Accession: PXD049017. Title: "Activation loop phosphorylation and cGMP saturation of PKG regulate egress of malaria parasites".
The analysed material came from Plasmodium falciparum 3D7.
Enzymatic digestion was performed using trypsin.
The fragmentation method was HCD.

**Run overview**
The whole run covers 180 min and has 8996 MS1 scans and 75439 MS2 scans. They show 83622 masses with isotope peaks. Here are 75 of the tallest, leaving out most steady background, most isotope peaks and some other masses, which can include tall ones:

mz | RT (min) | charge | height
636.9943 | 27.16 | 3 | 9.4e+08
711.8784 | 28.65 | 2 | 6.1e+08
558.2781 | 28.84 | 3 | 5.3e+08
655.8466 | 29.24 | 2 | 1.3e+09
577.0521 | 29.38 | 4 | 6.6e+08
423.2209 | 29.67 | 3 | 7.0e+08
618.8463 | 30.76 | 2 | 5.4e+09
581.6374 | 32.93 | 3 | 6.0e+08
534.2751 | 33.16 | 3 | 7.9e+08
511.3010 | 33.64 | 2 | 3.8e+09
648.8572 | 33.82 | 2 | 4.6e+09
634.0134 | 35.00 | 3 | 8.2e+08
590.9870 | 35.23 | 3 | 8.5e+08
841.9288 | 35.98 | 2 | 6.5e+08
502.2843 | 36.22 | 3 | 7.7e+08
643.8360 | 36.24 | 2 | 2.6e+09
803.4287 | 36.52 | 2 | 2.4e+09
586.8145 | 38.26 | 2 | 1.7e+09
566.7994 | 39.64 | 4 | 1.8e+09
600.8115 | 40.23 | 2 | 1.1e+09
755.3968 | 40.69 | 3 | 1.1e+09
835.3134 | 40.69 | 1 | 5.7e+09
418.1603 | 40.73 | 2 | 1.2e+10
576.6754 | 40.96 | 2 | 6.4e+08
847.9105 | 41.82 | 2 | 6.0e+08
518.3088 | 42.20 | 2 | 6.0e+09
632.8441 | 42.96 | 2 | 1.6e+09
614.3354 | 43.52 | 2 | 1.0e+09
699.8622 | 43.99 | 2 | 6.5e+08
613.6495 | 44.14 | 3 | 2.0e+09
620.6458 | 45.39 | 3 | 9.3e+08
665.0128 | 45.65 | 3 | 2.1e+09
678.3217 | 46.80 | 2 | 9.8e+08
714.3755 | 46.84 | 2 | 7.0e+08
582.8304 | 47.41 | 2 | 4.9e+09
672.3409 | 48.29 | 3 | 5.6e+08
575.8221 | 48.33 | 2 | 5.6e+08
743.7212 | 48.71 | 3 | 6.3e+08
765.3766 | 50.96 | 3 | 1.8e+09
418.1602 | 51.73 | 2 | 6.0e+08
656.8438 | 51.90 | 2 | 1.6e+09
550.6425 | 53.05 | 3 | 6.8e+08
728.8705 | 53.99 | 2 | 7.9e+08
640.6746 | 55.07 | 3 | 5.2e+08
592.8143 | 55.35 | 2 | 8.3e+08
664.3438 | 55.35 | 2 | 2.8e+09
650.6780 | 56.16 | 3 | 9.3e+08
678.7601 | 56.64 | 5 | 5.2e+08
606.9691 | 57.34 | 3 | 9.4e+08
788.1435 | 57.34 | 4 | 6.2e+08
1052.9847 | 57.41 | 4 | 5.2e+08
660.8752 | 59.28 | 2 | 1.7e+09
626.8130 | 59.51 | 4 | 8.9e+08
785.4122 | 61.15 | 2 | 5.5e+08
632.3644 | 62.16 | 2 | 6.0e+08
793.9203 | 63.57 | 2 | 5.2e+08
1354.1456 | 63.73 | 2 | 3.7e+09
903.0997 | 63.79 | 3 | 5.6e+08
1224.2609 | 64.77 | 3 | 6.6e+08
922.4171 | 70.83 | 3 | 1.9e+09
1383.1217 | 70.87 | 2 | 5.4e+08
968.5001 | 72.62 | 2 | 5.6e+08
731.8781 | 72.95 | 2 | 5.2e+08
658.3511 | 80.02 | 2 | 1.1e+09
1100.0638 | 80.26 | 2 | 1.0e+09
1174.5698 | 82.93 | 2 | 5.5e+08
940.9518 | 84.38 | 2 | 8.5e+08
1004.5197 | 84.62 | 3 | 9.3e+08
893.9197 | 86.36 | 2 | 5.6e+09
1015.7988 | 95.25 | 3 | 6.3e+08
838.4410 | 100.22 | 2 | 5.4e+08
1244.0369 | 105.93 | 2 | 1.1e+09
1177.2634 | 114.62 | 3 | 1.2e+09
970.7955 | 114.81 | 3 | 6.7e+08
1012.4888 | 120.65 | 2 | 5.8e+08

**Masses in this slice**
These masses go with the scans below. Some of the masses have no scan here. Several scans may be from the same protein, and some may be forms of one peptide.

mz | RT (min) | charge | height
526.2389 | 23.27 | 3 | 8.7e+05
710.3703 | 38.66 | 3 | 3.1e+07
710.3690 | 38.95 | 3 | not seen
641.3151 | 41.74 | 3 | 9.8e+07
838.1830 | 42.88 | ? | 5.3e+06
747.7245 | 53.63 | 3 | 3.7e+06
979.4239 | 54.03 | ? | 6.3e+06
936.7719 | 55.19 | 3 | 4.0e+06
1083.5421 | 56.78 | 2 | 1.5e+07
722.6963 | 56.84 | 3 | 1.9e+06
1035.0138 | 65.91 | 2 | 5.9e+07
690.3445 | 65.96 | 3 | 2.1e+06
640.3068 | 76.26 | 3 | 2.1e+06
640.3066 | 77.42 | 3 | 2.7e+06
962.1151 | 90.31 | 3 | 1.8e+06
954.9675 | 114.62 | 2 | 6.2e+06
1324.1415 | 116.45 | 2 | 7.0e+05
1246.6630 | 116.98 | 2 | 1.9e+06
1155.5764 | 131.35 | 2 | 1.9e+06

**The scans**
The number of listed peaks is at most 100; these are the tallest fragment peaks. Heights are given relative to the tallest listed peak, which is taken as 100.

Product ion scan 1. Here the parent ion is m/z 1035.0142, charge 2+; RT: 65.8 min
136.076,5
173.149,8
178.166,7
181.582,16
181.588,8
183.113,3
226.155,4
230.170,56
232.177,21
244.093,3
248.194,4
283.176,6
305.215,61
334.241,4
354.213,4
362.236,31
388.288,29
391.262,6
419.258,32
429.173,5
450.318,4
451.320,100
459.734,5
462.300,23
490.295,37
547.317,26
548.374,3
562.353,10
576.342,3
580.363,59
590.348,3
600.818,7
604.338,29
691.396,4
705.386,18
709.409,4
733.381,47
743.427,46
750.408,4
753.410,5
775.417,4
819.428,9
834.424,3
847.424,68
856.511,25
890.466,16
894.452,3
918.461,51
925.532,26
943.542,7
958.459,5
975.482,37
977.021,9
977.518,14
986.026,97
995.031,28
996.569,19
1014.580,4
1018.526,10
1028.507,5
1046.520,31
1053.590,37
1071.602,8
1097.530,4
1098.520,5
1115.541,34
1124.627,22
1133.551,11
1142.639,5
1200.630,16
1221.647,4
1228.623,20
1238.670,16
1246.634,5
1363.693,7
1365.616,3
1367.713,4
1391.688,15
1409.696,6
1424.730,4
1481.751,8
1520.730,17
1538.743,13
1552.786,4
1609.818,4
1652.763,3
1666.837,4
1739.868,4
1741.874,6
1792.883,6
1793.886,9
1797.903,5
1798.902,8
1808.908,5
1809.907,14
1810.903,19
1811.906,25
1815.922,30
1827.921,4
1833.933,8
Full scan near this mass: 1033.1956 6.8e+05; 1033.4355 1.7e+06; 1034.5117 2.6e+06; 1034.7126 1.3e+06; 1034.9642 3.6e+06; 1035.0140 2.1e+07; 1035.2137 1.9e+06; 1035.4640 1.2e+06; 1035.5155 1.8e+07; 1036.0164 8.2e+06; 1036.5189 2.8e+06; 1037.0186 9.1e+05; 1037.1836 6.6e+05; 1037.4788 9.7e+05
Sequences that fit:
1. [TMTpro]-GGAGGENAGAS[Phospho]LYEK[TMTpro] (99%)
From: Fructose-bisphosphate aldolase (FBPA, Q7KQL9)
Fragment annotation:
136.076,imm. Y
244.093,internal EN
305.215,whole tag
334.241,a1+
362.236,b1+
391.262,a2+
419.258,b2+
451.320,y1+
462.300,a3+
490.295,b3+
547.317,b4+
562.353,y2-H2O+
576.342,a5+
580.363,y2+
604.338,b5+
705.386,a6+
733.381,b6+
743.427,y3+
819.428,a7+
847.424,b7+
856.511,y4+
890.466,a8+
918.461,b8+
925.532,y5-H3PO4+
958.459,b9-NH3+
975.482,b9+
986.026,prec-H3PO4++
996.569,y6-H3PO4+
1018.526,a10+
1028.507,b10-H2O+
1046.520,b10+
1053.590,y7-H3PO4+
1115.541,b11-H3PO4+
1124.627,y8-H3PO4+
1133.551,y7-H2O+
1228.623,b12-H3PO4+
1238.670,y9-H3PO4+
1367.713,y10-H3PO4+
1391.688,b13-H3PO4+
1424.730,y11-H3PO4+
1481.751,y12-H3PO4+
1520.730,b14-H3PO4+
1552.786,y13-H3PO4+
1609.818,y14-H3PO4+

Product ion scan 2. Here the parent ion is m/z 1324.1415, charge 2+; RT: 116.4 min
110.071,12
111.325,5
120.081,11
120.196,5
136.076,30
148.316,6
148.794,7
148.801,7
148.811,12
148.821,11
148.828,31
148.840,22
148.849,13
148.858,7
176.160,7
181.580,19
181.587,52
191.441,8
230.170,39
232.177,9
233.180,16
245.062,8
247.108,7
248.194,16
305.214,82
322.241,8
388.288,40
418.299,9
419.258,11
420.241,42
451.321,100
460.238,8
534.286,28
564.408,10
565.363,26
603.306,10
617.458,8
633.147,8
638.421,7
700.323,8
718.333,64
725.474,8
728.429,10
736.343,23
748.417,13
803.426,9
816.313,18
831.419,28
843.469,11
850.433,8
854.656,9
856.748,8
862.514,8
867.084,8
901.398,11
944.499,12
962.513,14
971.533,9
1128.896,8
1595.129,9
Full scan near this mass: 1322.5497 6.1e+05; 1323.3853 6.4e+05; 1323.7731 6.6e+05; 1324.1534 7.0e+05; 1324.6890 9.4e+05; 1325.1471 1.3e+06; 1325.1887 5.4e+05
Sequences that fit:
1. [TMTpro]-DNS[Phospho]DIIYTEIEQNYNK[TMTpro] (55%)
2. [TMTpro]-DNSDIIYT[Phospho]EIEQNYNK[TMTpro] (30%)
3. [TMTpro]-DNSDIIY[Phospho]TEIEQNYNK[TMTpro] (10%)
The site of the modification is ambiguous.
From: Asparagine-rich antigen Pfa35-2 (PF3D7_0105700, Q8I284)
Fragment annotation, taking the likeliest candidate:
136.076,imm. Y
305.214,whole tag
420.241,b1+
451.321,y1+
534.286,b2+
565.363,y2+
603.306,b3-H3PO4+
718.333,b4-H3PO4+
728.429,y3+
816.313,b4+
831.419,b5-H3PO4+
944.499,b6-H3PO4+

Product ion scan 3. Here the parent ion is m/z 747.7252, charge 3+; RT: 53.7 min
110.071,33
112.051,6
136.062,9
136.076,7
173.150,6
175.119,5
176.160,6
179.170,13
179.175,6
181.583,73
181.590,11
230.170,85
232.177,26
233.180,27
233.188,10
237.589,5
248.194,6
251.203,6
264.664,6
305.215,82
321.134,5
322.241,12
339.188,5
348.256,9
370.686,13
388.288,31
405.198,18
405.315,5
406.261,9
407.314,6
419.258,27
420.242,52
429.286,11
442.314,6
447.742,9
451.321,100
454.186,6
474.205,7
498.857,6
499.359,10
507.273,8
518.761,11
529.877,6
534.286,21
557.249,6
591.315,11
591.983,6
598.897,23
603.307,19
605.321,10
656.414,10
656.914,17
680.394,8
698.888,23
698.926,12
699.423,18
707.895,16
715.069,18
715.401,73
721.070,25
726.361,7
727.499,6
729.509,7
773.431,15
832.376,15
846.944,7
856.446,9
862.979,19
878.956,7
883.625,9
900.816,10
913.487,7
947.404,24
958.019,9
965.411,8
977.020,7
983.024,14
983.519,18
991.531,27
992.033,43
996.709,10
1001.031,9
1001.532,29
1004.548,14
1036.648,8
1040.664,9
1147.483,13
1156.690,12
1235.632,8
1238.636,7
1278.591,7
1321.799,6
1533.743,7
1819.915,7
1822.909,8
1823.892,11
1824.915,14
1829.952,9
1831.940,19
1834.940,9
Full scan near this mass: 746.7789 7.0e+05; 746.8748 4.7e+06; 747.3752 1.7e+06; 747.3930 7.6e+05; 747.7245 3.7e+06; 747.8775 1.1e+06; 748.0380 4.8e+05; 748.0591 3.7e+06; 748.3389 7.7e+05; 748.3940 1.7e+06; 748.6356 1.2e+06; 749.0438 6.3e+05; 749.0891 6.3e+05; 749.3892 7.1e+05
Sequences that fit:
1. [TMTpro]-DNS[Phospho]NDDAELK[TMTpro]K[TMTpro] (99%)
From: Uncharacterized protein (PF3D7_1359900, A0A5K1K916)
Fragment annotation:
305.215,whole tag
420.242,b1+
442.314,y2++
451.321,y1+
498.857,y3++
534.286,b2+
598.897,y5++
603.307,b3-H3PO4+
656.414,y6++
715.069,prec-H3PO4+++
832.376,b5-H3PO4+
846.944,b10-H3PO4++
883.625,y2+
947.404,b6-H3PO4+
996.709,y3+
1147.483,b8-H3PO4+

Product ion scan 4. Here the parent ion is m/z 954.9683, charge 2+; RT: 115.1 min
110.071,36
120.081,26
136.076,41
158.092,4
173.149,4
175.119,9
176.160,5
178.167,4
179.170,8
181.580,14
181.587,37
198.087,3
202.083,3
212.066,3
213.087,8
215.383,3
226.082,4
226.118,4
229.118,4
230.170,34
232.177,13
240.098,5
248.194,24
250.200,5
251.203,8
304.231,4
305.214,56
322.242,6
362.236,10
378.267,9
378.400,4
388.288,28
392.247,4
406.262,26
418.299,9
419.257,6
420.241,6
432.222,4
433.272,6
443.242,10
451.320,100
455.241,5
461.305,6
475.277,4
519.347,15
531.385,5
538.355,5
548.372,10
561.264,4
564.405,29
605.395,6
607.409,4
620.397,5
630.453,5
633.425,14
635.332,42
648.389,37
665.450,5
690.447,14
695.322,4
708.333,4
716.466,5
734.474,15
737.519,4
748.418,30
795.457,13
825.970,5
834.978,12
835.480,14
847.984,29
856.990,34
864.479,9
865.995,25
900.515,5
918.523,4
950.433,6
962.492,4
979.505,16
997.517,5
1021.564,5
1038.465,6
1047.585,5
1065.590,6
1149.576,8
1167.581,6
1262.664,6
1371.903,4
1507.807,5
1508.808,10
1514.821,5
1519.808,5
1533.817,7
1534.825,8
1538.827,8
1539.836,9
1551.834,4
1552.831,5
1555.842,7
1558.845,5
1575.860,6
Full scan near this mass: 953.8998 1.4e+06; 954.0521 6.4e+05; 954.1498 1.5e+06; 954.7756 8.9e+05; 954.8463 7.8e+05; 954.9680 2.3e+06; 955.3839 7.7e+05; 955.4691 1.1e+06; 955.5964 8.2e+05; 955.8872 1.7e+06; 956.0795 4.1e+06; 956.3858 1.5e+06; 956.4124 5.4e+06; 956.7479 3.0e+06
Sequences that fit:
1. [TMTpro]-TLEFS[Phospho]DTS[Phospho]LK[TMTpro] (90%)
From: Uncharacterized protein (PF3D7_1359900, A0A5K1K916)
Fragment annotation:
120.081,imm. F
305.214,whole tag
378.267,a1+
406.262,b1+
451.320,y1+
519.347,b2+
564.405,y2+
620.397,a3+
633.425,y3-H3PO4+
648.389,b3+
734.474,y4-H3PO4+
795.457,b4+
864.479,b5-H3PO4+
979.505,b6-H3PO4+

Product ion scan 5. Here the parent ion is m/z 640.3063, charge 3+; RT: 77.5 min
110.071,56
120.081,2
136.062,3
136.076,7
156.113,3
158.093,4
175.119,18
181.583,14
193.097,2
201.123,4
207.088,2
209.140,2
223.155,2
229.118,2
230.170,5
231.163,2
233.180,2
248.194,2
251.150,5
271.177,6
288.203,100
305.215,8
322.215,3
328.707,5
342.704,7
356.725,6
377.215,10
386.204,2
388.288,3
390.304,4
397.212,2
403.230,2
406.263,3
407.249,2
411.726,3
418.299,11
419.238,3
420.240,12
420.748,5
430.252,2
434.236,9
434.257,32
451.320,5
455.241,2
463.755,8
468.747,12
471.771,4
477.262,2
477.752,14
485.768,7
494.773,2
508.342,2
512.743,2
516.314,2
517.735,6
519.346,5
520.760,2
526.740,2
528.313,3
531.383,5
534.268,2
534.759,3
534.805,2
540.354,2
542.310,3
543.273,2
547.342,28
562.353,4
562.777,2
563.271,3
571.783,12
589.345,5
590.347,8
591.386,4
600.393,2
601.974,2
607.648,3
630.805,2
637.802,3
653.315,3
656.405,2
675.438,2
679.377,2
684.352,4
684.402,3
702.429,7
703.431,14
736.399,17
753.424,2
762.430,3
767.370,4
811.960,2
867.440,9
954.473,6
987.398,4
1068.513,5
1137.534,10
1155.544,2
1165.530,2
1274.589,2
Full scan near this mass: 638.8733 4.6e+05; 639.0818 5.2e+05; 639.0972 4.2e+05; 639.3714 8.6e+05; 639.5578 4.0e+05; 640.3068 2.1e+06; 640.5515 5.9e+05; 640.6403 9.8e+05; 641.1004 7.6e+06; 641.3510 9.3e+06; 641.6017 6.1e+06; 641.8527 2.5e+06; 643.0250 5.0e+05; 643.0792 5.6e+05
Sequences that fit:
1. [TMTpro]-ELHS[Phospho]NSMGYIDIR (99%)
From: Uncharacterized protein (PF3D7_1359900, A0A5K1K916)
Fragment annotation:
110.071,imm. H
136.076,imm. Y
158.093,y1-NH3+
175.119,y1+
201.123,internal ID-CO
223.155,internal LH-CO
229.118,internal ID
251.150,internal LH
271.177,y2-NH3+
288.203,y2+
305.215,whole tag
342.704,b3++
377.215,b4-H3PO4++
386.204,y3-NH3+
403.230,y3+
406.263,a1+
434.236,b5-H3PO4++
434.257,b1+
477.752,b6-H3PO4++
516.314,y4+
517.735,b6-H2O++
519.346,a2+
526.740,b6++
534.759,y9++
543.273,b7-H3PO4++
547.342,b2+
571.783,b8-H3PO4++
607.648,prec-H3PO4+++
637.802,y11-H3PO4++
653.315,b9-H3PO4++
656.405,a3+
679.377,y5+
684.402,b3+
736.399,y6+
753.424,b4-H3PO4+
767.370,b11-H3PO4++
867.440,y7+
954.473,y8+
1068.513,y9+
1137.534,y10-H3PO4+
1274.589,y11-H3PO4+

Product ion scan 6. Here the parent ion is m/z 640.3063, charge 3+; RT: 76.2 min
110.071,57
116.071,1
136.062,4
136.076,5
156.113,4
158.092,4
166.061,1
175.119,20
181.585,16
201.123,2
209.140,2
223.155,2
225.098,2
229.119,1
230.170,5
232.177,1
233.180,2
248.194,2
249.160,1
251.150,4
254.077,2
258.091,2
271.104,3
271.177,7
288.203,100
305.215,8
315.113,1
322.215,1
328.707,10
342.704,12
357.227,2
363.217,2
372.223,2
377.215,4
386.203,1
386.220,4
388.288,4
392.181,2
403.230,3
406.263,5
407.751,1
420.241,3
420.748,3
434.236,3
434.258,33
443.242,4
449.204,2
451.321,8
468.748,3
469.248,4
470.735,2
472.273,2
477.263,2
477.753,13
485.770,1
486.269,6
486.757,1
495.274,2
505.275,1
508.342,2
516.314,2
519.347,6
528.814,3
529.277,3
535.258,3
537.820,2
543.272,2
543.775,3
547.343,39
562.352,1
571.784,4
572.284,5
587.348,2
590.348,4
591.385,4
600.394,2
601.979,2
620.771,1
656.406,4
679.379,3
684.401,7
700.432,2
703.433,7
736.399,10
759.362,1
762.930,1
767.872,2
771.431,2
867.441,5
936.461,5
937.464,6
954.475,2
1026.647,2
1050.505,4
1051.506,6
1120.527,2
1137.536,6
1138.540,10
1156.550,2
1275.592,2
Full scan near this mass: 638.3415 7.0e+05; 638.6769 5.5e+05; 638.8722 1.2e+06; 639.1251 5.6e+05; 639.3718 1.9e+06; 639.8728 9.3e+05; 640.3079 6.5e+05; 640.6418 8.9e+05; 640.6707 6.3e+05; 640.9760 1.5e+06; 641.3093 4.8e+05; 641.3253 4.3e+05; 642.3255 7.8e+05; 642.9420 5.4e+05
Same precursor as scan 5. A modification may sit on another residue here, which would move the fragments between the two sites. Recurring here: that scan's b3++, y1+, y2+, y3+, y4+, y5+, y6+ and y7+.
Sequences that fit:
1. [TMTpro]-ELHSNS[Phospho]MGYIDIR (95%)
From: Uncharacterized protein (PF3D7_1359900, A0A5K1K916)
Fragment annotation:
110.071,imm. H
136.076,imm. Y
158.092,y1-NH3+
175.119,y1+
201.123,internal ID-CO
223.155,internal LH-CO
225.098,internal HS
229.119,internal ID
251.150,internal LH
271.177,y2-NH3+
288.203,y2+
305.215,whole tag
342.704,b3++
377.215,b4-H2O++
386.203,y3-NH3+
386.220,b4++
392.181,internal YID
403.230,y3+
406.263,a1+
434.236,b5-H2O++
434.258,b1+
443.242,b5++
449.204,internal GYID
477.753,b6-H3PO4++
516.314,y4+
519.347,a2+
543.272,b7-H3PO4++
547.343,b2+
571.784,b8-H3PO4++
572.284,b8-H3PO4++ M+1
620.771,b8++
656.406,a3+
679.379,y5+
684.401,b3+
736.399,y6+
771.431,b4+
867.441,y7+
936.461,y8-H3PO4+
1050.505,y9-H3PO4+
1051.506,y9-H3PO4+ M+1
1137.536,y10-H3PO4+

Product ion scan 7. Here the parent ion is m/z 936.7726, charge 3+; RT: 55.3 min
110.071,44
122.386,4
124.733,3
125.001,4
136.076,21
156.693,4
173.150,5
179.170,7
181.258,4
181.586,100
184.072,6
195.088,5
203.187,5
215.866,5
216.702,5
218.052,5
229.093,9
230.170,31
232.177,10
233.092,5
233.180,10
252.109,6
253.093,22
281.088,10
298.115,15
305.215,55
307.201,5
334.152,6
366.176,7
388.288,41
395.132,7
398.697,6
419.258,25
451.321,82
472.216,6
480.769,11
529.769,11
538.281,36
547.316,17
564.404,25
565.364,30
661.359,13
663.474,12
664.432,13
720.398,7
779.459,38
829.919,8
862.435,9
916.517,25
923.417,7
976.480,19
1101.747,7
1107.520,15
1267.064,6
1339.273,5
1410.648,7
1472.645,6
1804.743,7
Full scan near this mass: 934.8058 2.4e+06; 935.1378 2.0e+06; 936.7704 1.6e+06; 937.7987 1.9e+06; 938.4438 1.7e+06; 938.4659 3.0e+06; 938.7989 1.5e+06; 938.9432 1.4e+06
Sequences that fit:
1. [TMTpro]-NQNSNNMNS[Phospho]NNYIHDVNK[TMTpro] (65%)
2. [TMTpro]-NQNSNNMNSNNY[Phospho]IHDVNK[TMTpro] (35%)
The site of the modification is ambiguous.
From: Uncharacterized protein (PF3D7_1359900, A0A5K1K916)
Fragment annotation, taking the likeliest candidate:
110.071,imm. H
136.076,imm. Y
305.215,whole tag
366.176,internal IHD
419.258,b1+
451.321,y1+
547.316,b2+
565.364,y2+
661.359,b3+
664.432,y3+
779.459,y4+
862.435,b5+
916.517,y5+
976.480,b6+
1107.520,b7+

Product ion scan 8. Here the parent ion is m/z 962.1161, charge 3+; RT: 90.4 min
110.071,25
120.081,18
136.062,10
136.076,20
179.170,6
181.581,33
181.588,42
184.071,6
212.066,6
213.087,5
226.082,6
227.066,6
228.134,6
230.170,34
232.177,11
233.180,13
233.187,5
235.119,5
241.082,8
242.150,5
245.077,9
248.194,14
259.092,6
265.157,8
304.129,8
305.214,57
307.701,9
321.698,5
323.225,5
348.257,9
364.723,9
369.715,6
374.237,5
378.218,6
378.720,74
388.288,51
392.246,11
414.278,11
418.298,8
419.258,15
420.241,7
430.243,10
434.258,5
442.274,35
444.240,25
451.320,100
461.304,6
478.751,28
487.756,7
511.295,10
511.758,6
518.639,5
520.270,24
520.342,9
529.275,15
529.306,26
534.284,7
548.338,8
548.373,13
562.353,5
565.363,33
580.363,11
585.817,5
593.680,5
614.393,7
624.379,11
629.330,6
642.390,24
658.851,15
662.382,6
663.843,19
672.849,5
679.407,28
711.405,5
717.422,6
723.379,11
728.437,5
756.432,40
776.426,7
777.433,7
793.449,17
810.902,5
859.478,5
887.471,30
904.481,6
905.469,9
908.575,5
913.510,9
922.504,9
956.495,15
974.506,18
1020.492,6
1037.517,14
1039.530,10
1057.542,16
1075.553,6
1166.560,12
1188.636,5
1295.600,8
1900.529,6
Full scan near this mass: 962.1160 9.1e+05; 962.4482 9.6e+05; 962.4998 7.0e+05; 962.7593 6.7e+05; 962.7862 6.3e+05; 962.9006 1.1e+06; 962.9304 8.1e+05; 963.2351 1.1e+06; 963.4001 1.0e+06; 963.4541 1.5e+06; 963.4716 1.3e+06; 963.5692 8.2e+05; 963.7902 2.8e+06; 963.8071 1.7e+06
Sequences that fit:
1. [TMTpro]-HSINMSTLS[Phospho]SFEEDENNNK[TMTpro] (45%)
2. [TMTpro]-HSINMST[Phospho]LSSFEEDENNNK[TMTpro] (40%)
3. [TMTpro]-HSINMS[Phospho]TLSSFEEDENNNK[TMTpro] (5%)
The site of the modification is ambiguous.
From: Uncharacterized protein (PF3D7_1359900, A0A5K1K916)
Fragment annotation, taking the likeliest candidate:
110.071,imm. H
120.081,imm. F
227.066,internal ED-H2O
228.134,internal IN
241.082,internal EE-H2O
245.077,internal ED
259.092,internal EE
265.157,b2++
305.214,whole tag
321.698,b3++
369.715,b4-H2O++
378.720,b4++
414.278,a1+
442.274,b1+
444.240,b5++
451.320,y1+
478.751,b6-H2O++
487.756,b6++
511.295,b2-H2O+
529.275,b7-H2O++
529.306,b2+
548.338,y2-NH3+
565.363,y2+
585.817,b8-H2O++
614.393,a3+
624.379,b3-H2O+
629.330,b9-H3PO4++
642.390,b3+
662.382,y3-NH3+
672.849,b10-H3PO4++
679.407,y3+
728.437,a4+
756.432,b4+
776.426,y4-NH3+
793.449,y4+
810.902,b12-H3PO4++
859.478,a5+
887.471,b5+
904.481,y5-H2O+
905.469,y5-NH3+
956.495,b6-H2O+
974.506,b6+
1020.492,y6-NH3+
1037.517,y6+
1057.542,b7-H2O+
1075.553,b7+
1166.560,y7+
1188.636,b8+
1295.600,y8+

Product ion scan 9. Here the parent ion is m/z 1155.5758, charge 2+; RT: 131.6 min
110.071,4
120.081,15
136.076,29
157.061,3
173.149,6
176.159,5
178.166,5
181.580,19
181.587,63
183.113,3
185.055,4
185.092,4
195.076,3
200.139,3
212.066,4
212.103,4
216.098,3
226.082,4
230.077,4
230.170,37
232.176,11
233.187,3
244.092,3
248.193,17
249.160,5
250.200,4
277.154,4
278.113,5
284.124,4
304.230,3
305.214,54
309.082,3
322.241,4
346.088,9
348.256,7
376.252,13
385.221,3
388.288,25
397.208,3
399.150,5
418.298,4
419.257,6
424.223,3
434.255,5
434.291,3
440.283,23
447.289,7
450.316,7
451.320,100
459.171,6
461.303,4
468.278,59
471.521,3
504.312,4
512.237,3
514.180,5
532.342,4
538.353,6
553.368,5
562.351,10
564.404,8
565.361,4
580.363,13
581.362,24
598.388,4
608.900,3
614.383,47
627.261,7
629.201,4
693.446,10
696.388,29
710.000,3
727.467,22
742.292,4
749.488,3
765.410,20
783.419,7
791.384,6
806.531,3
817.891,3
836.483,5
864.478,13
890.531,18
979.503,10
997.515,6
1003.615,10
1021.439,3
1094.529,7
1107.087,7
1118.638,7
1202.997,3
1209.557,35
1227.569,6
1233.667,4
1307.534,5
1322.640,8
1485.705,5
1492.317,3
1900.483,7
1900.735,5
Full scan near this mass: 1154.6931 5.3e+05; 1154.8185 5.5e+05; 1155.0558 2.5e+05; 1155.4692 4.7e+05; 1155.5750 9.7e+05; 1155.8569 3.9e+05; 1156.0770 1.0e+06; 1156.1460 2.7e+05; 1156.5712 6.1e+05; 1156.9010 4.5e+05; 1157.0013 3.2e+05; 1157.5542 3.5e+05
Sequences that fit:
1. [TMTpro]-YLDS[Phospho]VDDDIYLYK[TMTpro] (99%)
From: Uncharacterized protein (PF3D7_1359900, A0A5K1K916)
Fragment annotation:
136.076,imm. Y
249.160,internal IY-CO
277.154,internal IY
305.214,whole tag
346.088,internal DDD
434.291,y1-NH3+
440.283,a1+
451.320,y1+
459.171,internal DDDI
468.278,b1+
553.368,a2+
581.362,b2+
614.383,y2+
696.388,b3+
727.467,y3+
765.410,b4-H3PO4+
864.478,b5-H3PO4+
890.531,y4+
979.503,b6-H3PO4+
1003.615,y5+
1094.529,b7-H3PO4+
1118.638,y6+
1209.557,b8-H3PO4+
1233.667,y7+
1307.534,b8+
1322.640,b9-H3PO4+
1485.705,b10-H3PO4+

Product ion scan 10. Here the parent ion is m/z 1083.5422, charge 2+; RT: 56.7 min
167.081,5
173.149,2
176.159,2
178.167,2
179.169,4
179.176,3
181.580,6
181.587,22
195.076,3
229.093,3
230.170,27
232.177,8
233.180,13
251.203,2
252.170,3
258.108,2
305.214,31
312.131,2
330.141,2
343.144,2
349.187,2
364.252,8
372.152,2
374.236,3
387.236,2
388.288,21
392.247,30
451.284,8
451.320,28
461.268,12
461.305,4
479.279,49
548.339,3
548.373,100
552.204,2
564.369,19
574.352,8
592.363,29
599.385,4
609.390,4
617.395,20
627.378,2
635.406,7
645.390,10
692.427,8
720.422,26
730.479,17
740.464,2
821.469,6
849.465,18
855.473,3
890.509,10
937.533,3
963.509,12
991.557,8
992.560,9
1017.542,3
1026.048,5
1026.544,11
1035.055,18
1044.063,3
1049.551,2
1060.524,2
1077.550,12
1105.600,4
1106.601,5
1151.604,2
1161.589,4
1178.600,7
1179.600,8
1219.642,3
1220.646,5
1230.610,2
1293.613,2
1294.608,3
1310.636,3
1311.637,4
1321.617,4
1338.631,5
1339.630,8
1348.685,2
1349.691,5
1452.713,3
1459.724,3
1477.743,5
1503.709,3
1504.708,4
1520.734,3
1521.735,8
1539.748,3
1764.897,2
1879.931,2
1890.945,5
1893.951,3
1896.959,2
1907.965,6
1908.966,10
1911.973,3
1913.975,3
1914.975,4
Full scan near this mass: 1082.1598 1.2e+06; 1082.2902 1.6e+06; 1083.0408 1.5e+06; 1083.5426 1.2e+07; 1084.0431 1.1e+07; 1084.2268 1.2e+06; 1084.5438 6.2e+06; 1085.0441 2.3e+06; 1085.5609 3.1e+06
Sequences that fit:
1. [TMTpro]-SSIQENNTC[Carbamidomethyl]IS[Phospho]PK[TMTpro] (99%)
From: Asparagine-rich antigen Pfa35-2 (PF3D7_0105700, Q8I284)
Fragment annotation:
229.093,internal NN
258.108,internal QE
305.214,whole tag
312.131,internal NNT-H2O
330.141,internal NNT
364.252,a1+
372.152,internal QEN
392.247,b1+
451.284,a2+
451.320,y1+
461.268,b2-H2O+
479.279,b2+
548.373,y2+
564.369,a3+
574.352,b3-H2O+
592.363,b3+
617.395,y3-H3PO4+
692.427,a4+
720.422,b4+
730.479,y4-H3PO4+
821.469,a5+
849.465,b5+
890.509,y5-H3PO4+
963.509,b6+
991.557,y6-H3PO4+
992.560,y6-H3PO4+ M+1
1049.551,a7+
1060.524,b7-NH3+
1077.550,b7+
1105.600,y7-H3PO4+
1106.601,y7-H3PO4+ M+1
1178.600,b8+
1179.600,b8+ M+1
1219.642,y8-H3PO4+
1310.636,a9+
1311.637,a9+ M+1
1338.631,b9+
1348.685,y9-H3PO4+
1520.734,b11-H3PO4+

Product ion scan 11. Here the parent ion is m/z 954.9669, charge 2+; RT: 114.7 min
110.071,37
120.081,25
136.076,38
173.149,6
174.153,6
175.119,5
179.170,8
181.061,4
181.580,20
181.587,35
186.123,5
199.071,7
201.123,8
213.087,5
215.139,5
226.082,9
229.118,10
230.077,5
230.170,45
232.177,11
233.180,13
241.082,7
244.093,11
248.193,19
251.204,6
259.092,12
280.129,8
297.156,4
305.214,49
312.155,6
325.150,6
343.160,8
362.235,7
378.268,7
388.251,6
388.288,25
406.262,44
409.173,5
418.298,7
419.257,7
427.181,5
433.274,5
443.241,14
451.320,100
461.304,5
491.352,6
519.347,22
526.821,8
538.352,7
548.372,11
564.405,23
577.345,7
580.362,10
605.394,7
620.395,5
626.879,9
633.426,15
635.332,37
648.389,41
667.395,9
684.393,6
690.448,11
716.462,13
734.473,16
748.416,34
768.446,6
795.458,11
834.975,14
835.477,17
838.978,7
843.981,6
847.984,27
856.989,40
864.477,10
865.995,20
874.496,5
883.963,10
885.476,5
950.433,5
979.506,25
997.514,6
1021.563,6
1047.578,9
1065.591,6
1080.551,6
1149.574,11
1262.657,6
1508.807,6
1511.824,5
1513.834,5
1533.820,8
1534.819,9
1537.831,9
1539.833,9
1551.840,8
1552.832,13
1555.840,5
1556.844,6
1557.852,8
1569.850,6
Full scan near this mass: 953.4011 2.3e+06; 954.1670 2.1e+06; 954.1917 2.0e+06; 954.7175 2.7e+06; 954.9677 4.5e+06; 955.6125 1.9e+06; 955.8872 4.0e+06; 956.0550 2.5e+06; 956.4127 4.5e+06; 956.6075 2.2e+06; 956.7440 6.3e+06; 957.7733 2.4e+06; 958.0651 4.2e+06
Same precursor as scan 4 and at about the same time. The peaks in common include scan 4's b1+, b2+, b3+, b4+, y1+ and y2+.
Sequences that fit:
1. [TMTpro]-TLEFS[Phospho]DTS[Phospho]LK[TMTpro] (95%)
From: Uncharacterized protein (PF3D7_1359900, A0A5K1K916)
Fragment annotation:
120.081,imm. F
305.214,whole tag
378.268,a1+
406.262,b1+
451.320,y1+
491.352,a2+
519.347,b2+
564.405,y2+
620.395,a3+
633.426,y3-H3PO4+
648.389,b3+
734.473,y4-H3PO4+
795.458,b4+
864.477,b5-H3PO4+
979.506,b6-H3PO4+
1080.551,b7-H3PO4+

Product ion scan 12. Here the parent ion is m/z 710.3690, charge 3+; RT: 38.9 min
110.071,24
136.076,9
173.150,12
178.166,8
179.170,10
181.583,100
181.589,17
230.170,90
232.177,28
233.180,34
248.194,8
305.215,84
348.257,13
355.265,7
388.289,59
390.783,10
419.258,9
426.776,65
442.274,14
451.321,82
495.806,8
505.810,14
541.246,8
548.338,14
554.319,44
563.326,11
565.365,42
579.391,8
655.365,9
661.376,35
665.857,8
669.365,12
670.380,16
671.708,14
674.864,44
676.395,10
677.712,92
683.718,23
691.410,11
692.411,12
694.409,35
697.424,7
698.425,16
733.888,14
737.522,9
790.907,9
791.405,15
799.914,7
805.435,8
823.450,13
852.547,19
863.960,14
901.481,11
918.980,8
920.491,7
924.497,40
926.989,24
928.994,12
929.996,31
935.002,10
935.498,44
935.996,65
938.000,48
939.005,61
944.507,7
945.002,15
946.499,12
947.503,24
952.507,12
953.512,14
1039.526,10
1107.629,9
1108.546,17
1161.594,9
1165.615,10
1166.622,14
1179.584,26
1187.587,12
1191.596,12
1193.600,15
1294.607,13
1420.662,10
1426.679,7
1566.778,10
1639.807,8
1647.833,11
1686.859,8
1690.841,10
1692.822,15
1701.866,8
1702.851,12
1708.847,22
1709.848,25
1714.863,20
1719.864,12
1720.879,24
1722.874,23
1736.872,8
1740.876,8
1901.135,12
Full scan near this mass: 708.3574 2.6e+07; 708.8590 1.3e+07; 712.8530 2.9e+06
Sequences that fit:
1. [TMTpro]-K[TMTpro]DAS[Phospho]DTEENK[TMTpro] (98%)
From: Uncharacterized protein (PF3D7_1359900, A0A5K1K916)
Fragment annotation:
305.215,whole tag
426.776,b2++
451.321,y1+
548.338,y2-NH3+
554.319,b5-H3PO4++
565.365,y2+
669.365,b7-H3PO4++
676.395,y3-H2O+
677.712,prec-H3PO4+++
694.409,y3+
733.888,b8-H3PO4++
737.522,b1+
790.907,b9-H3PO4++
791.405,b9-H3PO4++ M+1
805.435,y4-H2O+
823.450,y4+
852.547,b2+
924.497,y5+
1039.526,y6+
1107.629,b5-H3PO4+
1108.546,y7-H3PO4+
1179.584,y8-H3PO4+
1294.607,y9-H3PO4+

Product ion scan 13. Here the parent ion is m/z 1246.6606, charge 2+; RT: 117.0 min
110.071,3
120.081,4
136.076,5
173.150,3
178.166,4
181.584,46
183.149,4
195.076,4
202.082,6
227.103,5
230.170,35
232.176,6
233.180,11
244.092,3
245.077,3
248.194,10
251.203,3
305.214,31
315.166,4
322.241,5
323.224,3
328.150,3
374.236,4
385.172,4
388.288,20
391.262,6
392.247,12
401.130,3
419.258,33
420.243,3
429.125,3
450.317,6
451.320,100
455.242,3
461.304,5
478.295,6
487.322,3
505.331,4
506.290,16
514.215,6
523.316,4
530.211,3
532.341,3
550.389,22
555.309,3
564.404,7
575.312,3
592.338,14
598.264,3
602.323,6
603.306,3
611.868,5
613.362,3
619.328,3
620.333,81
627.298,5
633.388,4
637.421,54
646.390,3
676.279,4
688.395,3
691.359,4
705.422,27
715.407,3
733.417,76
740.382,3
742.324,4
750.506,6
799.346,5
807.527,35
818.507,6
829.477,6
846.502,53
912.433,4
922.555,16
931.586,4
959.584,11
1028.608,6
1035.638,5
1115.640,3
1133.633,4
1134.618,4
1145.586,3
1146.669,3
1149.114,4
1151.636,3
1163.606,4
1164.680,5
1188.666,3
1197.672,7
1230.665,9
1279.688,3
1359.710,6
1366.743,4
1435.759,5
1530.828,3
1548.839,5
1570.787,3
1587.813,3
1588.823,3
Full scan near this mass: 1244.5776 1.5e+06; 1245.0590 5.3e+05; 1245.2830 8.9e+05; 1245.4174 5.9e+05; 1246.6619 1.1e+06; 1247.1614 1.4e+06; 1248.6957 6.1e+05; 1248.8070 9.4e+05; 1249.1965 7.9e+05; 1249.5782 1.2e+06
Sequences that fit:
1. [TMTpro]-NSNIILS[Phospho]SDEIDGISVK[TMTpro] (98%)
From: Uncharacterized protein (PF3D7_1359900, A0A5K1K916)
Fragment annotation:
202.082,internal SN
245.077,internal DE
305.214,whole tag
315.166,internal SNI
391.262,a1+
419.258,b1+
451.320,y1+
478.295,a2+
506.290,b2+
550.389,y2+
592.338,a3+
602.323,b3-H2O+
603.306,b3-NH3+
620.333,b3+
637.421,y3+
705.422,a4+
715.407,b4-H2O+
733.417,b4+
750.506,y4+
807.527,y5+
818.507,a5+
829.477,b5-NH3+
846.502,b5+
922.555,y6+
931.586,a6+
959.584,b6+
1028.608,b7-H3PO4+
1035.638,y7+
1115.640,b8-H3PO4+
1146.669,y8-H2O+
1164.680,y8+
1197.672,prec-H3PO4++
1230.665,b9-H3PO4+
1359.710,b10-H3PO4+
1366.743,y10+
1435.759,y11-H3PO4+
1548.839,y12-H3PO4+
1587.813,b12-H3PO4+
1588.823,b12-H3PO4+ M+1

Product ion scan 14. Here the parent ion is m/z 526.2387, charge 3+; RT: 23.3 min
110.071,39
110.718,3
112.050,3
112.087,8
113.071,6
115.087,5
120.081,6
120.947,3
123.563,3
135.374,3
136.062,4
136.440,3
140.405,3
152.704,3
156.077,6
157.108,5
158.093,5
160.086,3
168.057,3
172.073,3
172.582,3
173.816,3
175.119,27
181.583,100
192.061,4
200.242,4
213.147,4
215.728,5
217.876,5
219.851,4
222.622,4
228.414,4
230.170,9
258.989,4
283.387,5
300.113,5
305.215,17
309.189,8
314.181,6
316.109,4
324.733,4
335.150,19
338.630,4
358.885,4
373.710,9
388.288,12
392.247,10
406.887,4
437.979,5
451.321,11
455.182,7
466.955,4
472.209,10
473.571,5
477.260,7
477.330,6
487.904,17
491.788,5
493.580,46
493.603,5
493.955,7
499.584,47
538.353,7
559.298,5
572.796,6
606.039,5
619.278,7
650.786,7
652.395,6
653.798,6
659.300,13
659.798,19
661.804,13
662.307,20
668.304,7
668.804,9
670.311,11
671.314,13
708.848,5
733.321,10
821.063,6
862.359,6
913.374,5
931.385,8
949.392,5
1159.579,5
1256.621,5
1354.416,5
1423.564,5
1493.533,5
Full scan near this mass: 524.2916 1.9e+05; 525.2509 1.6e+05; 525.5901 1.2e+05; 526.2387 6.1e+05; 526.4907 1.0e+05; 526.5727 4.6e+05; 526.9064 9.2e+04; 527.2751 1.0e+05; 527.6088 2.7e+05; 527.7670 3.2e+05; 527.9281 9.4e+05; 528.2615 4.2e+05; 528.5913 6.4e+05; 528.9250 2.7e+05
Sequences that fit:
1. [TMTpro]-SRS[Phospho]ENFHC[Carbamidomethyl]R (80%)
2. [TMTpro]-S[Phospho]RSENFHC[Carbamidomethyl]R (15%)
The site of the modification is ambiguous.
From: Asparagine-rich antigen Pfa35-2 (PF3D7_0105700, Q8I284)
Fragment annotation, taking the likeliest candidate:
110.071,imm. H
112.087,imm. R-NH3
120.081,imm. F
157.108,y1-H2O+
158.093,y1-NH3+
175.119,y1+
305.215,whole tag
309.189,b3-H3PO4++
335.150,y2+
373.710,b4-H3PO4++
392.247,b1+
455.182,y3-NH3+
472.209,y3+
493.580,prec-H3PO4+++
572.796,b7-H3PO4++
619.278,y4+
733.321,y5+
862.359,y6+
931.385,y7-H3PO4+

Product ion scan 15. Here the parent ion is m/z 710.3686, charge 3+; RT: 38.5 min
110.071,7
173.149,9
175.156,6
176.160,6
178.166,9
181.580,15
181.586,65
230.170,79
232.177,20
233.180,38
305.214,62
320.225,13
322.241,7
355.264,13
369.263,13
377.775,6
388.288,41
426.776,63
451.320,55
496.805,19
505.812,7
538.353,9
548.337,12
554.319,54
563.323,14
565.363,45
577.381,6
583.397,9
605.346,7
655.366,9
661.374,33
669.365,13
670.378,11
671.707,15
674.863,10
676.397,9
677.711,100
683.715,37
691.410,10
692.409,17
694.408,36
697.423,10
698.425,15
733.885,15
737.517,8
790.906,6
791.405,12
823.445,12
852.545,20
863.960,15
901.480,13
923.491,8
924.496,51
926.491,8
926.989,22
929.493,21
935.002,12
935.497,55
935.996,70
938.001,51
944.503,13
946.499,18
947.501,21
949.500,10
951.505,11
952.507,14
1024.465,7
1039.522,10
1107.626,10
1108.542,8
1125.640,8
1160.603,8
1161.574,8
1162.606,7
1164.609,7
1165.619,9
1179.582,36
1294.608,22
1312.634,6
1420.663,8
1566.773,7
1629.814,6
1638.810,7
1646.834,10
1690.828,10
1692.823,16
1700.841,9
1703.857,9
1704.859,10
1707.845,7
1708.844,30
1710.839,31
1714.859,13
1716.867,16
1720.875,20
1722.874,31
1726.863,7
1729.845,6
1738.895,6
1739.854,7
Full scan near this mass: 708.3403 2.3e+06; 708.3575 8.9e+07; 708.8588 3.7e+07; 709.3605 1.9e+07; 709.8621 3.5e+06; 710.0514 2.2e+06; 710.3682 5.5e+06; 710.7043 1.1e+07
The same precursor as scan 12 and at about the same time. Recurring here: that scan's b2+, b2++, y1+, y2+, y3+, y4+, y5+ and y6+.
Sequences that fit:
1. [TMTpro]-K[TMTpro]DAS[Phospho]DTEENK[TMTpro] (99%)
From: Uncharacterized protein (PF3D7_1359900, A0A5K1K916)
Fragment annotation:
305.214,whole tag
369.263,b1++
426.776,b2++
451.320,y1+
496.805,b4-H3PO4++
548.337,y2-NH3+
554.319,b5-H3PO4++
565.363,y2+
669.365,b7-H3PO4++
676.397,y3-H2O+
677.711,prec-H3PO4+++
694.408,y3+
733.885,b8-H3PO4++
737.517,b1+
790.906,b9-H3PO4++
791.405,b9-H3PO4++ M+1
823.445,y4+
852.545,b2+
924.496,y5+
1039.522,y6+
1107.626,b5-H3PO4+
1108.542,y7-H3PO4+
1179.582,y8-H3PO4+
1294.608,y9-H3PO4+

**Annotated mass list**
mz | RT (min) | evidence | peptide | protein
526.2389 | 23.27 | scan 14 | [TMTpro]-SRS[Phospho]ENFHC[Carbamidomethyl]R (site uncertain) | Asparagine-rich antigen Pfa35-2 (Q8I284)
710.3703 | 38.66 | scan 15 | [TMTpro]-K[TMTpro]DAS[Phospho]DTEENK[TMTpro] | Uncharacterized protein (A0A5K1K916)
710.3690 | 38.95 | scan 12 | [TMTpro]-K[TMTpro]DAS[Phospho]DTEENK[TMTpro] | Uncharacterized protein (A0A5K1K916)
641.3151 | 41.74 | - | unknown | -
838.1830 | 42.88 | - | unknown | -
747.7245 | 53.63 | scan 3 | [TMTpro]-DNS[Phospho]NDDAELK[TMTpro]K[TMTpro] | Uncharacterized protein (A0A5K1K916)
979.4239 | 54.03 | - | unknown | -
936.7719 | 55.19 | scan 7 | [TMTpro]-NQNSNNMNS[Phospho]NNYIHDVNK[TMTpro] (site uncertain) | Uncharacterized protein (A0A5K1K916)
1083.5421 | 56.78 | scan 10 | [TMTpro]-SSIQENNTC[Carbamidomethyl]IS[Phospho]PK[TMTpro] | Asparagine-rich antigen Pfa35-2 (Q8I284)
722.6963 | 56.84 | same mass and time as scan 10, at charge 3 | [TMTpro]-SSIQENNTC[Carbamidomethyl]IS[Phospho]PK[TMTpro] | Asparagine-rich antigen Pfa35-2 (Q8I284)
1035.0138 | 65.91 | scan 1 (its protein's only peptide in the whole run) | [TMTpro]-GGAGGENAGAS[Phospho]LYEK[TMTpro] | FBPA (rests on one peptide)
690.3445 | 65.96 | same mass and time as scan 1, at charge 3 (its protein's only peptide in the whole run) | [TMTpro]-GGAGGENAGAS[Phospho]LYEK[TMTpro] | FBPA (rests on one peptide)
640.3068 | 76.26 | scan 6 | [TMTpro]-ELHSNS[Phospho]MGYIDIR | Uncharacterized protein (A0A5K1K916)
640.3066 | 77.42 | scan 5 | [TMTpro]-ELHS[Phospho]NSMGYIDIR | Uncharacterized protein (A0A5K1K916)
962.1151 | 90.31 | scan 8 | [TMTpro]-HSINMSTLS[Phospho]SFEEDENNNK[TMTpro] (site uncertain) | Uncharacterized protein (A0A5K1K916)
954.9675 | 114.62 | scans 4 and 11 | [TMTpro]-TLEFS[Phospho]DTS[Phospho]LK[TMTpro] | Uncharacterized protein (A0A5K1K916)
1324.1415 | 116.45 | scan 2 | [TMTpro]-DNS[Phospho]DIIYTEIEQNYNK[TMTpro] (site uncertain) | Asparagine-rich antigen Pfa35-2 (Q8I284)
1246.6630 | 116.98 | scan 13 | [TMTpro]-NSNIILS[Phospho]SDEIDGISVK[TMTpro] | Uncharacterized protein (A0A5K1K916)
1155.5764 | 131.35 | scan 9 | [TMTpro]-YLDS[Phospho]VDDDIYLYK[TMTpro] | Uncharacterized protein (A0A5K1K916)

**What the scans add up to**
- Scans 2, 10 and 14: 3 peptides of Asparagine-rich antigen Pfa35-2 (PF3D7_0105700, Q8I284). These scans cover residues 573-585, 654-669 and 1570-1578 of its 3063 residues.
- Scans 3, 4, 5, 6, 7, 8, 9, 11, 12, 13 and 15: 8 peptides of Uncharacterized protein (PF3D7_1359900, A0A5K1K916). These scans cover residues 61-71, 97-115, 249-266, 357-369, 889-901, 1148-1157, 1349-1365 and 1972-1981 of its 2126 residues.